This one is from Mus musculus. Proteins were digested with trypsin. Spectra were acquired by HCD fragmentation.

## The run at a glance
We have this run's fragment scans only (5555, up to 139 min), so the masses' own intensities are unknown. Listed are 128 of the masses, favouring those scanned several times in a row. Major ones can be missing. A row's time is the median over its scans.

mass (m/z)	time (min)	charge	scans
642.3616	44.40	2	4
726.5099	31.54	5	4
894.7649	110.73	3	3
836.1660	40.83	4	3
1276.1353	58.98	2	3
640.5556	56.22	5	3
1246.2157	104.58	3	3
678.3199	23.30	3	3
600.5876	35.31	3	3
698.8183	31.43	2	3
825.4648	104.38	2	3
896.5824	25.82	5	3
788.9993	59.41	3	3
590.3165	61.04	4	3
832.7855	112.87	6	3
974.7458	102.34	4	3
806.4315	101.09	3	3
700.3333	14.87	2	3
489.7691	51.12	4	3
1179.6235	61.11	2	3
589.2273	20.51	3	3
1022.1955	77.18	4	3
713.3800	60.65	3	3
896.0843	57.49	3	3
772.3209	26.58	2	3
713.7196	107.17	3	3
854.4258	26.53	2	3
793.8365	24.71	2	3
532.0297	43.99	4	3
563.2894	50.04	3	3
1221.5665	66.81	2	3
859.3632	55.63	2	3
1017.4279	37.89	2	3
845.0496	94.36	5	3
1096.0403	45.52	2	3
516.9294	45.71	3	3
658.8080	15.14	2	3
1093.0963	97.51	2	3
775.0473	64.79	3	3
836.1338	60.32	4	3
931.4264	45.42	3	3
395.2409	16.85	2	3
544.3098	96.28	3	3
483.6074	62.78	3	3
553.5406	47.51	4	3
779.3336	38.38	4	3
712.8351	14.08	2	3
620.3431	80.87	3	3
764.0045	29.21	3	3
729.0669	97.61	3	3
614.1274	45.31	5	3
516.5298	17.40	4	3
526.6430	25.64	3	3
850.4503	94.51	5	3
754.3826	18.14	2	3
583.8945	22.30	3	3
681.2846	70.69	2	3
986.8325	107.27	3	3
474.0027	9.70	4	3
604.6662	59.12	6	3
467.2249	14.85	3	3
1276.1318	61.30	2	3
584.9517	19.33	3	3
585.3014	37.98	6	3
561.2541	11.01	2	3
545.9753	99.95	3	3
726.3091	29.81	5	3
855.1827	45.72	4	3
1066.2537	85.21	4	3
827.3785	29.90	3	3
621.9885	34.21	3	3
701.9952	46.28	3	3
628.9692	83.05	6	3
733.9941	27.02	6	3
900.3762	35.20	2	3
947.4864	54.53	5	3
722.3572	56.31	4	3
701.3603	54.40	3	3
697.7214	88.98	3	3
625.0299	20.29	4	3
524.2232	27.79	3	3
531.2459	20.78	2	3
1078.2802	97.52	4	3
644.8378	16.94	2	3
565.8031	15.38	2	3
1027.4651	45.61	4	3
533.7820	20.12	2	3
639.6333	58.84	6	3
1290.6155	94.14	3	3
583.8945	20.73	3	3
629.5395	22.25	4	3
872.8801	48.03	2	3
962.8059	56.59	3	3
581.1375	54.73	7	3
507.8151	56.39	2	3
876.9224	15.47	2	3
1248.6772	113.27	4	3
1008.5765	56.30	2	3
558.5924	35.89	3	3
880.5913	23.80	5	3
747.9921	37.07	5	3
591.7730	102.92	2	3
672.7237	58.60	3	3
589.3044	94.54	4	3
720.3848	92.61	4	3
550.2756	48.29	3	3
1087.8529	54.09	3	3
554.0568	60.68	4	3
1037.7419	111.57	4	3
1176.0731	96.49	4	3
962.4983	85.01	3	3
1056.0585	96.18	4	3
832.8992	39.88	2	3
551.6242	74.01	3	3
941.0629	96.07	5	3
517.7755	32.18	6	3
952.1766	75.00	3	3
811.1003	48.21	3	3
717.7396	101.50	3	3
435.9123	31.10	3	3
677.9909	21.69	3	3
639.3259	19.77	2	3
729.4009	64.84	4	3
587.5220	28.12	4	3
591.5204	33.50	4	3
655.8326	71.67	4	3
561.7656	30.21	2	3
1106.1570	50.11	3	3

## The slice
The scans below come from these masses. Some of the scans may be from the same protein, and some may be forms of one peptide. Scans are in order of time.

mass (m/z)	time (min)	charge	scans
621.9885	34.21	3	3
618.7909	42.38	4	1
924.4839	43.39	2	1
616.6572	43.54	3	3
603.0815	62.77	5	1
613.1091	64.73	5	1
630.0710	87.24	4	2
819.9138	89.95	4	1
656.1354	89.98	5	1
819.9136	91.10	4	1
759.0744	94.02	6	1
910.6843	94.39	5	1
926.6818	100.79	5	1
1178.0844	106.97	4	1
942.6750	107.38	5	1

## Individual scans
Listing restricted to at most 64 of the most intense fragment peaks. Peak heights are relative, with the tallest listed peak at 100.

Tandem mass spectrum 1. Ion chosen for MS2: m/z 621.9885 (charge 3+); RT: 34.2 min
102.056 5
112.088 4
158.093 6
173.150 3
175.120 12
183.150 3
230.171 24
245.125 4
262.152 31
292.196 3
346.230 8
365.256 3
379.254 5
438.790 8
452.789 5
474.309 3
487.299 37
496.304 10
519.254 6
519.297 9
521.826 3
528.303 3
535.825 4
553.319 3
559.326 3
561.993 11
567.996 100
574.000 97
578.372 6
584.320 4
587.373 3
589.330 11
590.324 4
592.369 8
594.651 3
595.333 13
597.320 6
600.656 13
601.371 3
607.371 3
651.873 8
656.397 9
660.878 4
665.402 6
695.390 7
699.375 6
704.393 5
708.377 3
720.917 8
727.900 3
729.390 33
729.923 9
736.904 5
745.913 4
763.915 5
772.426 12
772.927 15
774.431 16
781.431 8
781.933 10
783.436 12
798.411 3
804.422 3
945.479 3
Possible identities:
- (tmt)-M(ox)SK(tmt)FS(ph)PIQESR: confident, 98%
Annotation: y1 175.120, y2 262.152, y4 519.254, y6 729.390, y1-17 158.093, y2-17 245.125, y7-98 798.411, y8-98 945.479, y9-98^2+ 651.873, y10-98^2+ 695.390, b5-98^2+ 519.297, precursor-98^3+ 589.330, precursor-64^3+ 600.656, immonium E 102.056, immonium R-17 112.088, cleaved tag 230.171

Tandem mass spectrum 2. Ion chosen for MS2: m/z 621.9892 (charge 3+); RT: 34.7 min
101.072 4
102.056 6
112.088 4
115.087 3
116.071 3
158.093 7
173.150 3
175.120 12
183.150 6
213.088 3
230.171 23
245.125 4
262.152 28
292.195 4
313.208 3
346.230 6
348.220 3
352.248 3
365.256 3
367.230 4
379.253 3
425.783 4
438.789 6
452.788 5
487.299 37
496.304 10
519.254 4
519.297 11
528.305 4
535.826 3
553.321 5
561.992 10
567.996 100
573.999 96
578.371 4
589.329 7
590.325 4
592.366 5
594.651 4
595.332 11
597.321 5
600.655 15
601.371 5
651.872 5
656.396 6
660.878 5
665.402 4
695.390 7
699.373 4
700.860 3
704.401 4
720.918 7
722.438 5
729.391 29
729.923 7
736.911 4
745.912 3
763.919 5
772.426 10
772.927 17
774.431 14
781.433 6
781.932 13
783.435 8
The same precursor as scan 1. Recurring here: that scan's y1, y2, y4 and y6.
Possible identities:
- (tmt)-M(ox)SK(tmt)FS(ph)PIQESR: fairly confident, 90%
- (tmt)-M(ox)S(ph)K(tmt)FSPIQESR: doubtful, 5%
Same sequence; the site is what is uncertain.
Annotation under the best match: y1 175.120, y2 262.152, y4 519.254, y6 729.391, y9^2+ 700.860, y1-17 158.093, y2-17 245.125, y9-98^2+ 651.872, y10-98^2+ 695.390, b5-98^2+ 519.297, precursor-98^3+ 589.329, precursor-64^3+ 600.655, immonium Q 101.072, immonium E 102.056, immonium R-17 112.088, cleaved tag 230.171

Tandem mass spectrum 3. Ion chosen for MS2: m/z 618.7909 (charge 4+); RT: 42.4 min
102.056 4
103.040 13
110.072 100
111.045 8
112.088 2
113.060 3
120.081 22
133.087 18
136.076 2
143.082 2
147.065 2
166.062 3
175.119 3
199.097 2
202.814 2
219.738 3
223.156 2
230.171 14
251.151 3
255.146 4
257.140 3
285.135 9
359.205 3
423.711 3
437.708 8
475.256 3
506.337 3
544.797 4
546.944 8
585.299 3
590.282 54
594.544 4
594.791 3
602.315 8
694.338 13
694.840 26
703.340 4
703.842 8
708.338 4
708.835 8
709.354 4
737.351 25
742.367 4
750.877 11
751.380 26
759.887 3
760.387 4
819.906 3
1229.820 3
Possible identities:
- (tmt)-MNDFHIS(ph)DDEEK(tmt)NSPR: confident, 99%
Annotation: y1 175.119, y3 359.205, y7^2+ 544.797, y8^2+ 602.315, b2 475.256, b3 590.282, b4 737.351, b5^2+ 437.708, y2-17 255.146, y10-98^2+ 694.338, y11-98^2+ 750.877, a4 709.354, HI-28 internal 223.156, HI internal 251.151, FH-28 internal 257.140, FH internal 285.135, immonium E 102.056, immonium H 110.072, immonium R-17 112.088, immonium F 120.081, cleaved tag 230.171

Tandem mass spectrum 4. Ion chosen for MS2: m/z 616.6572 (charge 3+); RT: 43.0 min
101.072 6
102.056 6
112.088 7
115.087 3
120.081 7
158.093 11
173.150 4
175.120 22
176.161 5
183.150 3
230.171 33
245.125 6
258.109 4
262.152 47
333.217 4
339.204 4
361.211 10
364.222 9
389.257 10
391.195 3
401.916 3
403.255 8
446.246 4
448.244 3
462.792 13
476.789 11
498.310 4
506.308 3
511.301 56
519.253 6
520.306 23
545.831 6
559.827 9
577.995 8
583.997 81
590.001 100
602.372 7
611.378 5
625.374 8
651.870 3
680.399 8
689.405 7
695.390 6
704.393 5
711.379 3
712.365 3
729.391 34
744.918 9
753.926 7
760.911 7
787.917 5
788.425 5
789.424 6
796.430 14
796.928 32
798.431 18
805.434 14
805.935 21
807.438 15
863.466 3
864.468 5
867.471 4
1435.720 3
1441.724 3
Against scan 1, the neutral mass is about 15.99 Da lighter. Shared peaks include scan 1's y1, y2, y4 and y6.
Possible identities:
- (tmt)-MSK(tmt)FS(ph)PIQESR: confident, 99%
Annotation: y1 175.120, y2 262.152, y3 391.195, y4 519.253, y6 729.391, b1 361.211, b2 448.244, b3^2+ 403.255, b4^2+ 476.789, y1-17 158.093, y2-17 245.125, y6-18 711.379, y6-17 712.365, y9-98^2+ 651.870, y10-98^2+ 695.390, b5-98^2+ 511.301, b6-98^2+ 559.827, b8-98^2+ 680.399, b9-98^2+ 744.918, a1 333.217, precursor-98^3+ 583.997, QE internal 258.109, PIQ internal 339.204, immonium Q 101.072, immonium E 102.056, immonium R-17 112.088, immonium F 120.081, cleaved tag 230.171

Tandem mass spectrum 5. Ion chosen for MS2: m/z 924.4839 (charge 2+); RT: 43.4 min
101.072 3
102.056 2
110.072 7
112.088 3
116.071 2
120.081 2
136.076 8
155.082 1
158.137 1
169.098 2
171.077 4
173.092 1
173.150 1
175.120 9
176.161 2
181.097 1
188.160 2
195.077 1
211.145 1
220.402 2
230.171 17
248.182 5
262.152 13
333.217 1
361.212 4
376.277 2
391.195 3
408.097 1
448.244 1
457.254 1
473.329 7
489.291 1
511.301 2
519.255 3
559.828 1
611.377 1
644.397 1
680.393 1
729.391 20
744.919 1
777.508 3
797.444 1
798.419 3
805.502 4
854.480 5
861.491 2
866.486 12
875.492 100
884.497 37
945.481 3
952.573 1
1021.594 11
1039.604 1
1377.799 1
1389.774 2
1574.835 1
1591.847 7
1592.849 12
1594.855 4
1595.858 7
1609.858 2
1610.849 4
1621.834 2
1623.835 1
The same neutral mass as scan 4, in a different charge state and at about the same time. Shared peaks include scan 4's b1, b2, y1, y2, y3, y4 and y6.
Possible identities:
- (tmt)-MSK(tmt)FS(ph)PIQESR: confident, 99%
Annotation: y1 175.120, y2 262.152, y3 391.195, y4 519.255, y6 729.391, b1 361.212, b2 448.244, b3 805.502, b4 952.573, y7-98 798.419, y8-98 945.481, y10-98 1389.774, b5-98 1021.594, b5-98^2+ 511.301, b6-98^2+ 559.828, b8-98^2+ 680.393, b9-98^2+ 744.919, a1 333.217, a3 777.508, precursor-98^2+ 875.492, PI internal 211.145, immonium Q 101.072, immonium E 102.056, immonium R-17 112.088, immonium F 120.081, cleaved tag 230.171

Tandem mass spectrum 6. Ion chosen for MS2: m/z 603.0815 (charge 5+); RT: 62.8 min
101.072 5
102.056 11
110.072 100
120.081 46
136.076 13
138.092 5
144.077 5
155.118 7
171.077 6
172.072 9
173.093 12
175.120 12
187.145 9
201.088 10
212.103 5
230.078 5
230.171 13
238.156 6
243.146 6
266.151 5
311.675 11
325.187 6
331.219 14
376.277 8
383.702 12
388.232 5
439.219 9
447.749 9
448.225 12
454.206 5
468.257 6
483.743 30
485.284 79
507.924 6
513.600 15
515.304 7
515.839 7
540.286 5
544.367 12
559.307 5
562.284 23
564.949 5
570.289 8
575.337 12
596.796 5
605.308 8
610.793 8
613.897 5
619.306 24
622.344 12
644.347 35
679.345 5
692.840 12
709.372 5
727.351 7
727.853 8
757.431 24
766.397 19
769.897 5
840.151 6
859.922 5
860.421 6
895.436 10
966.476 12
Possible identities:
- (tmt)-TPSELHNDNFS(ph)LST(ph)IAEGSHPNVR: tentative, 40%
- (tmt)-TPSELHNDNFS(ph)LS(ph)TIAEGSHPNVR: tentative, 40%
- (tmt)-TPSELHNDNFSLS(ph)T(ph)IAEGSHPNVR: doubtful, 15%
Same sequence; the site is what is uncertain.
Annotation under the best match: y1 175.120, y3 388.232, y4 485.284, y4^2+ 243.146, y5 622.344, y5^2+ 311.675, y6 709.372, y7 766.397, y7^2+ 383.702, y8 895.436, y8^2+ 448.225, y9 966.476, y9^2+ 483.743, y10^2+ 540.286, b1 331.219, b3 515.304, b4 644.347, b5 757.431, b6^2+ 447.749, b8^2+ 562.284, b9^2+ 619.306, b10^2+ 692.840, y4-17 468.257, y8-18^2+ 439.219, b9-17^2+ 610.793, b11-98^2+ 727.351, AE-28 internal 173.093, AE internal 201.088, PN internal 212.103, ND internal 230.078, immonium E 102.056, immonium H 110.072, immonium F 120.081, cleaved tag 230.171, b11-98^2+ isotope 727.853

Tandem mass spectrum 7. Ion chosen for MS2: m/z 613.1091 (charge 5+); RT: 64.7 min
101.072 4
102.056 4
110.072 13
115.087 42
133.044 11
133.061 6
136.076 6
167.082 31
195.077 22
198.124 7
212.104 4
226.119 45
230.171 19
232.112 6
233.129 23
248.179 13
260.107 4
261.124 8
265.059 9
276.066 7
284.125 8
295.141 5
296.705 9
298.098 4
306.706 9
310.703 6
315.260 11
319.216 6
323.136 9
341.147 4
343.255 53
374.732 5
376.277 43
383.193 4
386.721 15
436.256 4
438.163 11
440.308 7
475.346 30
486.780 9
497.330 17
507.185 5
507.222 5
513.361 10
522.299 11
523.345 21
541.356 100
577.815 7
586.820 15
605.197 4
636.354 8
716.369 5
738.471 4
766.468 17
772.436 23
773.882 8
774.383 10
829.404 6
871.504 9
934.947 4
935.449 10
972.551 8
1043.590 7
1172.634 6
Possible identities:
- (tmt)-LPTPQPYPS(ph)PQDC(cam)VEATVC(cam)HVK(tmt): leaning, 80%
- (tmt)-LPTPQPY(ph)PSPQDC(cam)VEATVC(cam)HVK(tmt): doubtful, 20%
Same sequence; the site is what is uncertain.
Annotation under the best match: y1 376.277, y2 475.346, y3^2+ 306.706, y4 772.436, y4^2+ 386.721, y5 871.504, y5^2+ 436.256, y6 972.551, y6^2+ 486.780, y7 1043.590, y7^2+ 522.299, y8 1172.634, y8^2+ 586.820, y9^2+ 636.354, y10^2+ 716.369, y11^2+ 773.882, b1 343.255, b2 440.308, b3 541.356, b5 766.468, y8-18^2+ 577.815, y12-17^2+ 829.404, b3-18 523.345, a1 315.260, a3 513.361, a5 738.471, PQ-28 internal 198.124, PQ internal 226.119, C(cam)V-28 internal 232.112, PY-28 internal 233.129, C(cam)V internal 260.107, PY internal 261.124, PS(ph) internal 265.059, DC(cam) internal 276.066, C(cam)H internal 298.098, PQD internal 341.147, PS(ph)PQD internal 605.197, immonium Q 101.072, immonium E 102.056, immonium H 110.072, immonium C(cam) 133.044, immonium Y 136.076, cleaved tag 230.171, y11^2+ isotope 774.383

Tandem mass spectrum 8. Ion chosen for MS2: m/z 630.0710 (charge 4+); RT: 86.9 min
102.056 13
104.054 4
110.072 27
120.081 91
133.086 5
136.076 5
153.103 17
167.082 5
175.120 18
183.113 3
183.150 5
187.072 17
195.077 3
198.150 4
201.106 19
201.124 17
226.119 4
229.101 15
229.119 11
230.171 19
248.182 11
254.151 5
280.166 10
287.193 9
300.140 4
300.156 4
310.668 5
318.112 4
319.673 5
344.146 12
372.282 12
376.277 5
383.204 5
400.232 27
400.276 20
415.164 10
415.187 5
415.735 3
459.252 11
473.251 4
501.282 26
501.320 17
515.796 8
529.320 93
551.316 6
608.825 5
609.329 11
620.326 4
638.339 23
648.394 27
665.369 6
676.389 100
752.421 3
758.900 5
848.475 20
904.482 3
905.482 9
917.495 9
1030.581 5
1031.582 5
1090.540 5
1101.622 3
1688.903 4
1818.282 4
Possible identities:
- (tmt)-GIEFPMADLDALS(ph)PIHTPQR: confident, 99%
Annotation: y1 175.120, y3 400.232, y4 501.282, y5 638.339, y5^2+ 319.673, y7 848.475, b1 287.193, b2 400.276, b3 529.320, b4 676.389, b6 904.482, b8 1090.540, y3-17 383.204, y5-18 620.326, y5-18^2+ 310.668, y7-18^2+ 415.735, y8-98 917.495, y8-98^2+ 459.252, y9-98 1030.581, y9-98^2+ 515.796, y10-98 1101.622, y10-98^2+ 551.316, y11-98^2+ 608.825, y12-98^2+ 665.369, a2 372.282, a3 501.320, a4 648.394, AD internal 187.072, PM-28 internal 201.106, DL-28 internal 201.124, PQ internal 226.119, PM internal 229.101, DL internal 229.119, PMA internal 300.140, ADL internal 300.156, MAD internal 318.112, DLD internal 344.146, PMAD internal 415.164, ADLD internal 415.187, immonium E 102.056, immonium M 104.054, immonium H 110.072, immonium F 120.081, cleaved tag 230.171, y9-98 isotope 1031.582

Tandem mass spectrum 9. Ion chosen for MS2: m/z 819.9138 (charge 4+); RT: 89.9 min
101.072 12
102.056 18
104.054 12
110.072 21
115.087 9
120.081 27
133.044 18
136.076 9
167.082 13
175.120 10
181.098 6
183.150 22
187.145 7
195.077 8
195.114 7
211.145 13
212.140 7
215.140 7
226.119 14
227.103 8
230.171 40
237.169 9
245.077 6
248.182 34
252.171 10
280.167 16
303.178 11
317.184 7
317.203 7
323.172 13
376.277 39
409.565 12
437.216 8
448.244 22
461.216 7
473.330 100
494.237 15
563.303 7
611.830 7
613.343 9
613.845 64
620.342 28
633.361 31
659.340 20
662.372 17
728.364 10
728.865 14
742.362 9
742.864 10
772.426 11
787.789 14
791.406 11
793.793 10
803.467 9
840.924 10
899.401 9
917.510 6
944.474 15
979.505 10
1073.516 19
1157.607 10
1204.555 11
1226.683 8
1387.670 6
Possible identities:
- (tmt)-SMPNLGDEMLS(ph)PITLEPPQNGLC(cam)PK(tmt): fairly confident, 95%
Annotation: y1 376.277, y2 473.330, y2^2+ 237.169, y3 633.361, y3^2+ 317.184, y5 803.467, y6 917.510, y9^2+ 620.342, b1 317.203, b2 448.244, b4 659.340, b5 772.426, b7 944.474, b8 1073.516, b9 1204.555, y8-17^2+ 563.303, y9-17^2+ 611.830, PPQ internal 323.172, PPQN internal 437.216, PPQNG internal 494.237, immonium Q 101.072, immonium E 102.056, immonium M 104.054, immonium C(cam) 133.044, cleaved tag 230.171

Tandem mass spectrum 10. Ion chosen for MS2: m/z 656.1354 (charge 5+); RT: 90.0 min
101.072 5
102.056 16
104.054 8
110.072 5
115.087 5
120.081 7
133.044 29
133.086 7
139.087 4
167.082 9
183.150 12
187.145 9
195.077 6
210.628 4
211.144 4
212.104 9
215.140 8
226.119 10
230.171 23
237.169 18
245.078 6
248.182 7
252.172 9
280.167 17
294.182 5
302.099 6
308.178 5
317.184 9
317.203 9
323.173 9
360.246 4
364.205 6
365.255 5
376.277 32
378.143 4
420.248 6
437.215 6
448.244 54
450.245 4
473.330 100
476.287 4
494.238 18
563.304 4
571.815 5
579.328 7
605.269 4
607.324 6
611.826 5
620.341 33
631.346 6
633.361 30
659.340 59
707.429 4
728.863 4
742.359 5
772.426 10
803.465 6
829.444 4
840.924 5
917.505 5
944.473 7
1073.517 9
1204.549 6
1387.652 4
Same neutral mass as scan 9, at another charge and at about the same time. Shared peaks include that scan's y1, y2, y2^2+, y3, y3^2+, y5, y6 and y9^2+.
Possible identities:
- (tmt)-SMPNLGDEMLS(ph)PITLEPPQNGLC(cam)PK(tmt): fairly confident, 95%
Annotation: y1 376.277, y2 473.330, y2^2+ 237.169, y3 633.361, y3^2+ 317.184, y5 803.465, y6 917.505, y8^2+ 571.815, y9^2+ 620.341, b1 317.203, b2 448.244, b4 659.340, b5 772.426, b6 829.444, b7 944.473, b8 1073.517, b9 1204.549, y8-17^2+ 563.304, y9-17^2+ 611.826, a2 420.248, a4 631.346, PI-28 internal 183.150, IT-28 internal 187.145, PI internal 211.144, PN internal 212.104, IT internal 215.140, PQ internal 226.119, DE internal 245.078, GDE internal 302.099, PPQ internal 323.173, LS(ph)P internal 378.143, PPQN internal 437.215, PPQNG internal 494.238, PPQNGL internal 607.324, immonium Q 101.072, immonium E 102.056, immonium M 104.054, immonium C(cam) 133.044, cleaved tag 230.171

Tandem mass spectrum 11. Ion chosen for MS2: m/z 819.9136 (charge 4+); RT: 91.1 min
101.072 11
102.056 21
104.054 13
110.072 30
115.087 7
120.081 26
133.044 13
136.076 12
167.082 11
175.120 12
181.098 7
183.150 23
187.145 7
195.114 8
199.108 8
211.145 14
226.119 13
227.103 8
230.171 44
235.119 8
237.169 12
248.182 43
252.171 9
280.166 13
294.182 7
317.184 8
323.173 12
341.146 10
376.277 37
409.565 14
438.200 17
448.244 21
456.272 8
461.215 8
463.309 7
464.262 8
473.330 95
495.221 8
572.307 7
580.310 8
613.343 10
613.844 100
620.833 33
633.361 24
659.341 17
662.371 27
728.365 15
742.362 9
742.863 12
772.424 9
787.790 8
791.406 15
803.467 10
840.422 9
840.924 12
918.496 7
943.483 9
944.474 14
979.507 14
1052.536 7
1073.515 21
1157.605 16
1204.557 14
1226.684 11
The same precursor as scan 9. The peaks in common include that scan's b8, b9, y1, y2, y2^2+, y3, y3^2+ and y5.
Possible identities:
- (tmt)-SMPNLGDEMLS(ph)PITLEPPQNGLC(cam)PK(tmt): fairly confident, 85%
Annotation: y1 376.277, y2 473.330, y2^2+ 237.169, y3 633.361, y3^2+ 317.184, y5 803.467, b2 448.244, b4 659.341, b5 772.424, b7 944.474, b8 1073.515, b9 1204.557, PPQ internal 323.173, immonium Q 101.072, immonium E 102.056, immonium M 104.054, immonium C(cam) 133.044, cleaved tag 230.171

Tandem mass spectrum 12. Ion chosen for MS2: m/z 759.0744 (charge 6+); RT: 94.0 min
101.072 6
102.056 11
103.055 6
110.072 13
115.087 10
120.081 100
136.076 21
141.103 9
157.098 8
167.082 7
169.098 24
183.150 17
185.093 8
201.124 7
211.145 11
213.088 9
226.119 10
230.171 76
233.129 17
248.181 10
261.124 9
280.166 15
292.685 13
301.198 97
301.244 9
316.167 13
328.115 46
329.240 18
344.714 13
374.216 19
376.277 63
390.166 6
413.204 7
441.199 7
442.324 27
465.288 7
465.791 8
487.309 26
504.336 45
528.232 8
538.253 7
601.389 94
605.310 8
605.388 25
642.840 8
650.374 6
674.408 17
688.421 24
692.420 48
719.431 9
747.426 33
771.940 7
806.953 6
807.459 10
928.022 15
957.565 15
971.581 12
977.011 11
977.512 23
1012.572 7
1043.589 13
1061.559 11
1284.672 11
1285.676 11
Possible identities:
- (tmt)-VLYSPIS(ph)PLS(ph)PGHALEPAFVPYEK(tmt)PLPDDISPQK(tmt): fairly confident, 85%
Annotation: y1 376.277, y2 504.336, y3 601.389, y3^2+ 301.198, y4 688.421, y4^2+ 344.714, b1 329.240, b2 442.324, b3 605.388, b4 692.420, y2-17 487.309, y3-17^2+ 292.685, b4-18 674.408, b7-98 971.581, b16-98^2+ 977.011, a1 301.244, PA-28 internal 141.103, SP-28 internal 157.098, SP-18 internal 167.082, PA internal 169.098, PI-28 internal 183.150, SP internal 185.093, IS internal 201.124, PI internal 211.145, PD internal 213.088, PQ internal 226.119, PY-28 internal 233.129, PY internal 261.124, PAF internal 316.167, PDD internal 328.115, PYE internal 390.166, DISP internal 413.204, LPDD internal 441.199, PDDIS internal 528.232, PLPDD internal 538.253, PGHALE internal 605.310, YEK(tmt) internal 650.374, PYEK(tmt) internal 747.426, PYEK(tmt)PL internal 957.565, immonium Q 101.072, immonium E 102.056, immonium H 110.072, immonium F 120.081, immonium Y 136.076, cleaved tag 230.171, b16-98^2+ isotope 977.512

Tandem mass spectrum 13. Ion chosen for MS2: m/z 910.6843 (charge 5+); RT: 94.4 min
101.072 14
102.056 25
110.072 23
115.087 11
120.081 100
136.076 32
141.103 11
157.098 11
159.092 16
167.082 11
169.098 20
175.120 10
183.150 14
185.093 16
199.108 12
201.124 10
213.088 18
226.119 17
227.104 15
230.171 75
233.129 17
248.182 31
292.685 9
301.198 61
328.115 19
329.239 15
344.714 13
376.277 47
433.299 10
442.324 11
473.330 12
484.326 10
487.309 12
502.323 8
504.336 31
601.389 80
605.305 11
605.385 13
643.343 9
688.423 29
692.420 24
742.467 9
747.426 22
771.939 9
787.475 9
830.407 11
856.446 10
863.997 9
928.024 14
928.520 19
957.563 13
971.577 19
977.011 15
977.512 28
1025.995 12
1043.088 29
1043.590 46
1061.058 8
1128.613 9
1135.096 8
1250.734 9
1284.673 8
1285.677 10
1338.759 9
The same neutral mass as scan 12, at another charge and at about the same time. Shared peaks include that scan's b3, b4, y1, y2, y3, y3^2+, y4 and y4^2+.
Possible identities:
- (tmt)-VLYSPIS(ph)PLS(ph)PGHALEPAFVPYEK(tmt)PLPDDISPQK(tmt): fairly confident, 90%
Annotation: y1 376.277, y2 504.336, y3 601.389, y3^2+ 301.198, y4 688.423, y4^2+ 344.714, y8 1128.613, y10 1338.759, y14^2+ 1043.088, b1 329.239, b2 442.324, b3 605.385, b4 692.420, b16^2+ 1025.995, y2-17 487.309, y3-17^2+ 292.685, b7-98 971.577, b16-98^2+ 977.011, b18-98^2+ 1061.058, PA-28 internal 141.103, SP-28 internal 157.098, SP-18 internal 167.082, PA internal 169.098, SP internal 185.093, EP-28 internal 199.108, IS internal 201.124, PD internal 213.088, PQ internal 226.119, EP internal 227.104, PDD internal 328.115, PGHALE internal 605.305, PYEK(tmt) internal 747.426, PYEK(tmt)PL internal 957.563, immonium Q 101.072, immonium E 102.056, immonium H 110.072, immonium F 120.081, immonium Y 136.076, cleaved tag 230.171, b16-98^2+ isotope 977.512, y14^2+ isotope 1043.590

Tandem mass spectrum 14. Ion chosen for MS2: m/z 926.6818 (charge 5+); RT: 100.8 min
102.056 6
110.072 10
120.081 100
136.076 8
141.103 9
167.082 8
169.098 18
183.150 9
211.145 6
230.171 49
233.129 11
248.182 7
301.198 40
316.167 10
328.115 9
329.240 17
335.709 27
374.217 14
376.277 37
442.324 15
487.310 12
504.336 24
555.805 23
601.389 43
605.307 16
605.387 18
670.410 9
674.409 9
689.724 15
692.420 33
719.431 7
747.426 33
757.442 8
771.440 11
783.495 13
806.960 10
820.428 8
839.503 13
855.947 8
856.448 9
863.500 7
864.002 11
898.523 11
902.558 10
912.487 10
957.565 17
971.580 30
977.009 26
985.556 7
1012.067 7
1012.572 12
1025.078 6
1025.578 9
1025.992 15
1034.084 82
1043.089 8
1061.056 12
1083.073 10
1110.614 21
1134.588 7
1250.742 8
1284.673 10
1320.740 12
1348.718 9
Against scan 12, the neutral mass is about 79.97 Da heavier. The peaks in common include scan 12's b1, b2, b3, b4, y1, y2, y3 and y3^2+.
Possible identities:
- (tmt)-VLYSPIS(ph)PLS(ph)PGHALEPAFVPYEK(tmt)PLPDDIS(ph)PQK(tmt): confident, 99%
Annotation: y1 376.277, y2 504.336, y3 601.389, y3^2+ 301.198, y14^2+ 1083.073, b1 329.240, b2 442.324, b3 605.387, b4 692.420, b6 902.558, b16^2+ 1025.992, y2-17 487.310, y4-98 670.410, y4-98^2+ 335.709, y5-98 783.495, y6-98 898.523, y8-98^2+ 555.805, y10-98 1320.740, y11-98^2+ 839.503, y13-98^2+ 985.556, y14-98^2+ 1034.084, b4-18 674.409, b7-98 971.580, b10-98 1348.718, b13-98^2+ 820.428, b14-98^2+ 855.947, b15-98^2+ 912.487, b16-98^2+ 977.009, b18-98^2+ 1061.056, b19-98^2+ 1134.588, PA-28 internal 141.103, PA internal 169.098, PI-28 internal 183.150, PI internal 211.145, PAF internal 316.167, PDD internal 328.115, PGHALE internal 605.307, PYEK(tmt) internal 747.426, PYEK(tmt)PL internal 957.565, immonium E 102.056, immonium H 110.072, immonium F 120.081, immonium Y 136.076, cleaved tag 230.171, b14-98^2+ isotope 856.448

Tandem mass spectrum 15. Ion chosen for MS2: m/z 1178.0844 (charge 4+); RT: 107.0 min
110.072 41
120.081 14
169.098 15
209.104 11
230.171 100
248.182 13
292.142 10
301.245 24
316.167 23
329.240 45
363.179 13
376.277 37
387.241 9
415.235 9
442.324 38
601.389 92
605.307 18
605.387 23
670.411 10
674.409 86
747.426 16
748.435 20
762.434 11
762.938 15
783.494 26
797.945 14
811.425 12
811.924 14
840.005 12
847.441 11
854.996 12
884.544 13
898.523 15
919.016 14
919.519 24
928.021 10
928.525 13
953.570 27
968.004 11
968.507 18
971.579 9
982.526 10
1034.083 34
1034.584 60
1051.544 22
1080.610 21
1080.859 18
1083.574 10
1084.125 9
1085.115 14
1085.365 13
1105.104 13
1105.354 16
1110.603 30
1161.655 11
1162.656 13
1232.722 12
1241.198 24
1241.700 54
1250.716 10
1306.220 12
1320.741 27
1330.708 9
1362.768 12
Relative to scan 14, the neutral mass is about 79.94 Da heavier. Recurring here: that scan's b1, b2, b3, y1 and y3.
Possible identities:
- (tmt)-VLYS(ph)PIS(ph)PLS(ph)PGHALEPAFVPYEK(tmt)PLPDDIS(ph)PQK(tmt): fairly confident, 85%
Annotation: y1 376.277, y3 601.389, b1 329.240, b2 442.324, b3 605.387, b6 982.526, y4-98 670.411, y5-98 783.494, y6-98 898.523, y8-98 1110.603, y10-98 1320.741, y14-98^2+ 1034.083, y18-98^2+ 1241.198, b4-98 674.409, b6-98 884.544, b7-98 1051.544, a1 301.245, PA internal 169.098, HA internal 209.104, PGH internal 292.142, PAF internal 316.167, PGHA internal 363.179, PAFV internal 415.235, PGHALE internal 605.307, PYEK(tmt) internal 747.426, immonium H 110.072, immonium F 120.081, cleaved tag 230.171, y14-98^2+ isotope 1034.584, y18-98^2+ isotope 1241.700

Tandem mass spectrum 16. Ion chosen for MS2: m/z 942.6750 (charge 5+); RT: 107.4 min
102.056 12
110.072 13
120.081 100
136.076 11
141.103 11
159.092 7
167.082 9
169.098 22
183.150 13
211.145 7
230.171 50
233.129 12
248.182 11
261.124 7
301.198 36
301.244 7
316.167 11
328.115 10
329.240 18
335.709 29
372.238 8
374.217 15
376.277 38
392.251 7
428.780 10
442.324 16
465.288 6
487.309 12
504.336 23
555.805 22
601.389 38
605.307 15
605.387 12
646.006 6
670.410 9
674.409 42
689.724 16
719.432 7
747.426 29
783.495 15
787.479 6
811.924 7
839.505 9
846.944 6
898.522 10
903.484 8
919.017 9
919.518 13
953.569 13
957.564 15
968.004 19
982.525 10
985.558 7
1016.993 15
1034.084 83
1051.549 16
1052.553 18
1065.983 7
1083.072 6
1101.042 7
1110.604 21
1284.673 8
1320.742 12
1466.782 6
The same neutral mass as scan 15, at another charge and at about the same time. Shared peaks include scan 15's b1, b2, b3, b6, y1 and y3.
Possible identities:
- (tmt)-VLYS(ph)PIS(ph)PLS(ph)PGHALEPAFVPYEK(tmt)PLPDDIS(ph)PQK(tmt): confident, 98%
Annotation: y1 376.277, y2 504.336, y3 601.389, y3^2+ 301.198, y14^2+ 1083.072, b1 329.240, b2 442.324, b3 605.387, b6 982.525, b16^2+ 1065.983, y2-17 487.309, y4-98 670.410, y4-98^2+ 335.709, y5-98 783.495, y5-98^2+ 392.251, y6-98 898.522, y8-98 1110.604, y8-98^2+ 555.805, y10-98 1320.742, y11-98^2+ 839.505, y13-98^2+ 985.558, y14-98^2+ 1034.084, b4-98 674.409, b7-98 1051.549, b16-98^2+ 1016.993, b18-98^2+ 1101.042, a1 301.244, PA-28 internal 141.103, PA internal 169.098, PI-28 internal 183.150, PI internal 211.145, PY-28 internal 233.129, PY internal 261.124, PAF internal 316.167, PDD internal 328.115, PGHALE internal 605.307, PYEK(tmt) internal 747.426, PYEK(tmt)PL internal 957.564, immonium E 102.056, immonium H 110.072, immonium F 120.081, immonium Y 136.076, cleaved tag 230.171, b7-98 isotope 1052.553

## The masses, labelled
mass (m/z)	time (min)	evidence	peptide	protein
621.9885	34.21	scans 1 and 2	(tmt)-M(ox)SK(tmt)FS(ph)PIQESR	Pclo
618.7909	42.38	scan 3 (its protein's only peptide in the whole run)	(tmt)-MNDFHIS(ph)DDEEK(tmt)NSPR	Map9 (rests on one peptide)
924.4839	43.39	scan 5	(tmt)-MSK(tmt)FS(ph)PIQESR	Pclo
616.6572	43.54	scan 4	(tmt)-MSK(tmt)FS(ph)PIQESR	Pclo
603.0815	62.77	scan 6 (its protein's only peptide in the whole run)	(tmt)-TPSELHNDNFS(ph)LST(ph)IAEGSHPNVR (site uncertain)	Cspg5 (rests on one peptide)
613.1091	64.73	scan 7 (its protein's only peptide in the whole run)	(tmt)-LPTPQPYPS(ph)PQDC(cam)VEATVC(cam)HVK(tmt) (site uncertain)	Aifm3 (rests on one peptide)
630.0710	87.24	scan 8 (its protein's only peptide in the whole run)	(tmt)-GIEFPMADLDALS(ph)PIHTPQR	Tom1l2 (rests on one peptide)
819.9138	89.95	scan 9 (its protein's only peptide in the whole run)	(tmt)-SMPNLGDEMLS(ph)PITLEPPQNGLC(cam)PK(tmt)	Sorbs2 (rests on one peptide)
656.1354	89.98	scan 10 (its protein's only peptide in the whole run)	(tmt)-SMPNLGDEMLS(ph)PITLEPPQNGLC(cam)PK(tmt)	Sorbs2 (rests on one peptide)
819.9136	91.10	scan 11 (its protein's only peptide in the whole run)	(tmt)-SMPNLGDEMLS(ph)PITLEPPQNGLC(cam)PK(tmt)	Sorbs2 (rests on one peptide)
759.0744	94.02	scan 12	(tmt)-VLYSPIS(ph)PLS(ph)PGHALEPAFVPYEK(tmt)PLPDDISPQK(tmt)	Pclo
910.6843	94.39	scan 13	(tmt)-VLYSPIS(ph)PLS(ph)PGHALEPAFVPYEK(tmt)PLPDDISPQK(tmt)	Pclo
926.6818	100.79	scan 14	(tmt)-VLYSPIS(ph)PLS(ph)PGHALEPAFVPYEK(tmt)PLPDDIS(ph)PQK(tmt)	Pclo
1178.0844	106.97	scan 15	(tmt)-VLYS(ph)PIS(ph)PLS(ph)PGHALEPAFVPYEK(tmt)PLPDDIS(ph)PQK(tmt)	Pclo
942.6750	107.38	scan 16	(tmt)-VLYS(ph)PIS(ph)PLS(ph)PGHALEPAFVPYEK(tmt)PLPDDIS(ph)PQK(tmt)	Pclo

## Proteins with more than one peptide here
- Scans 1, 2, 4, 5, 12, 13, 14, 15 and 16: 2 peptides of Protein piccolo (Pclo, Q9QYX7). These scans cover residues 3552-3585 and 4128-4138 of its 5068 residues.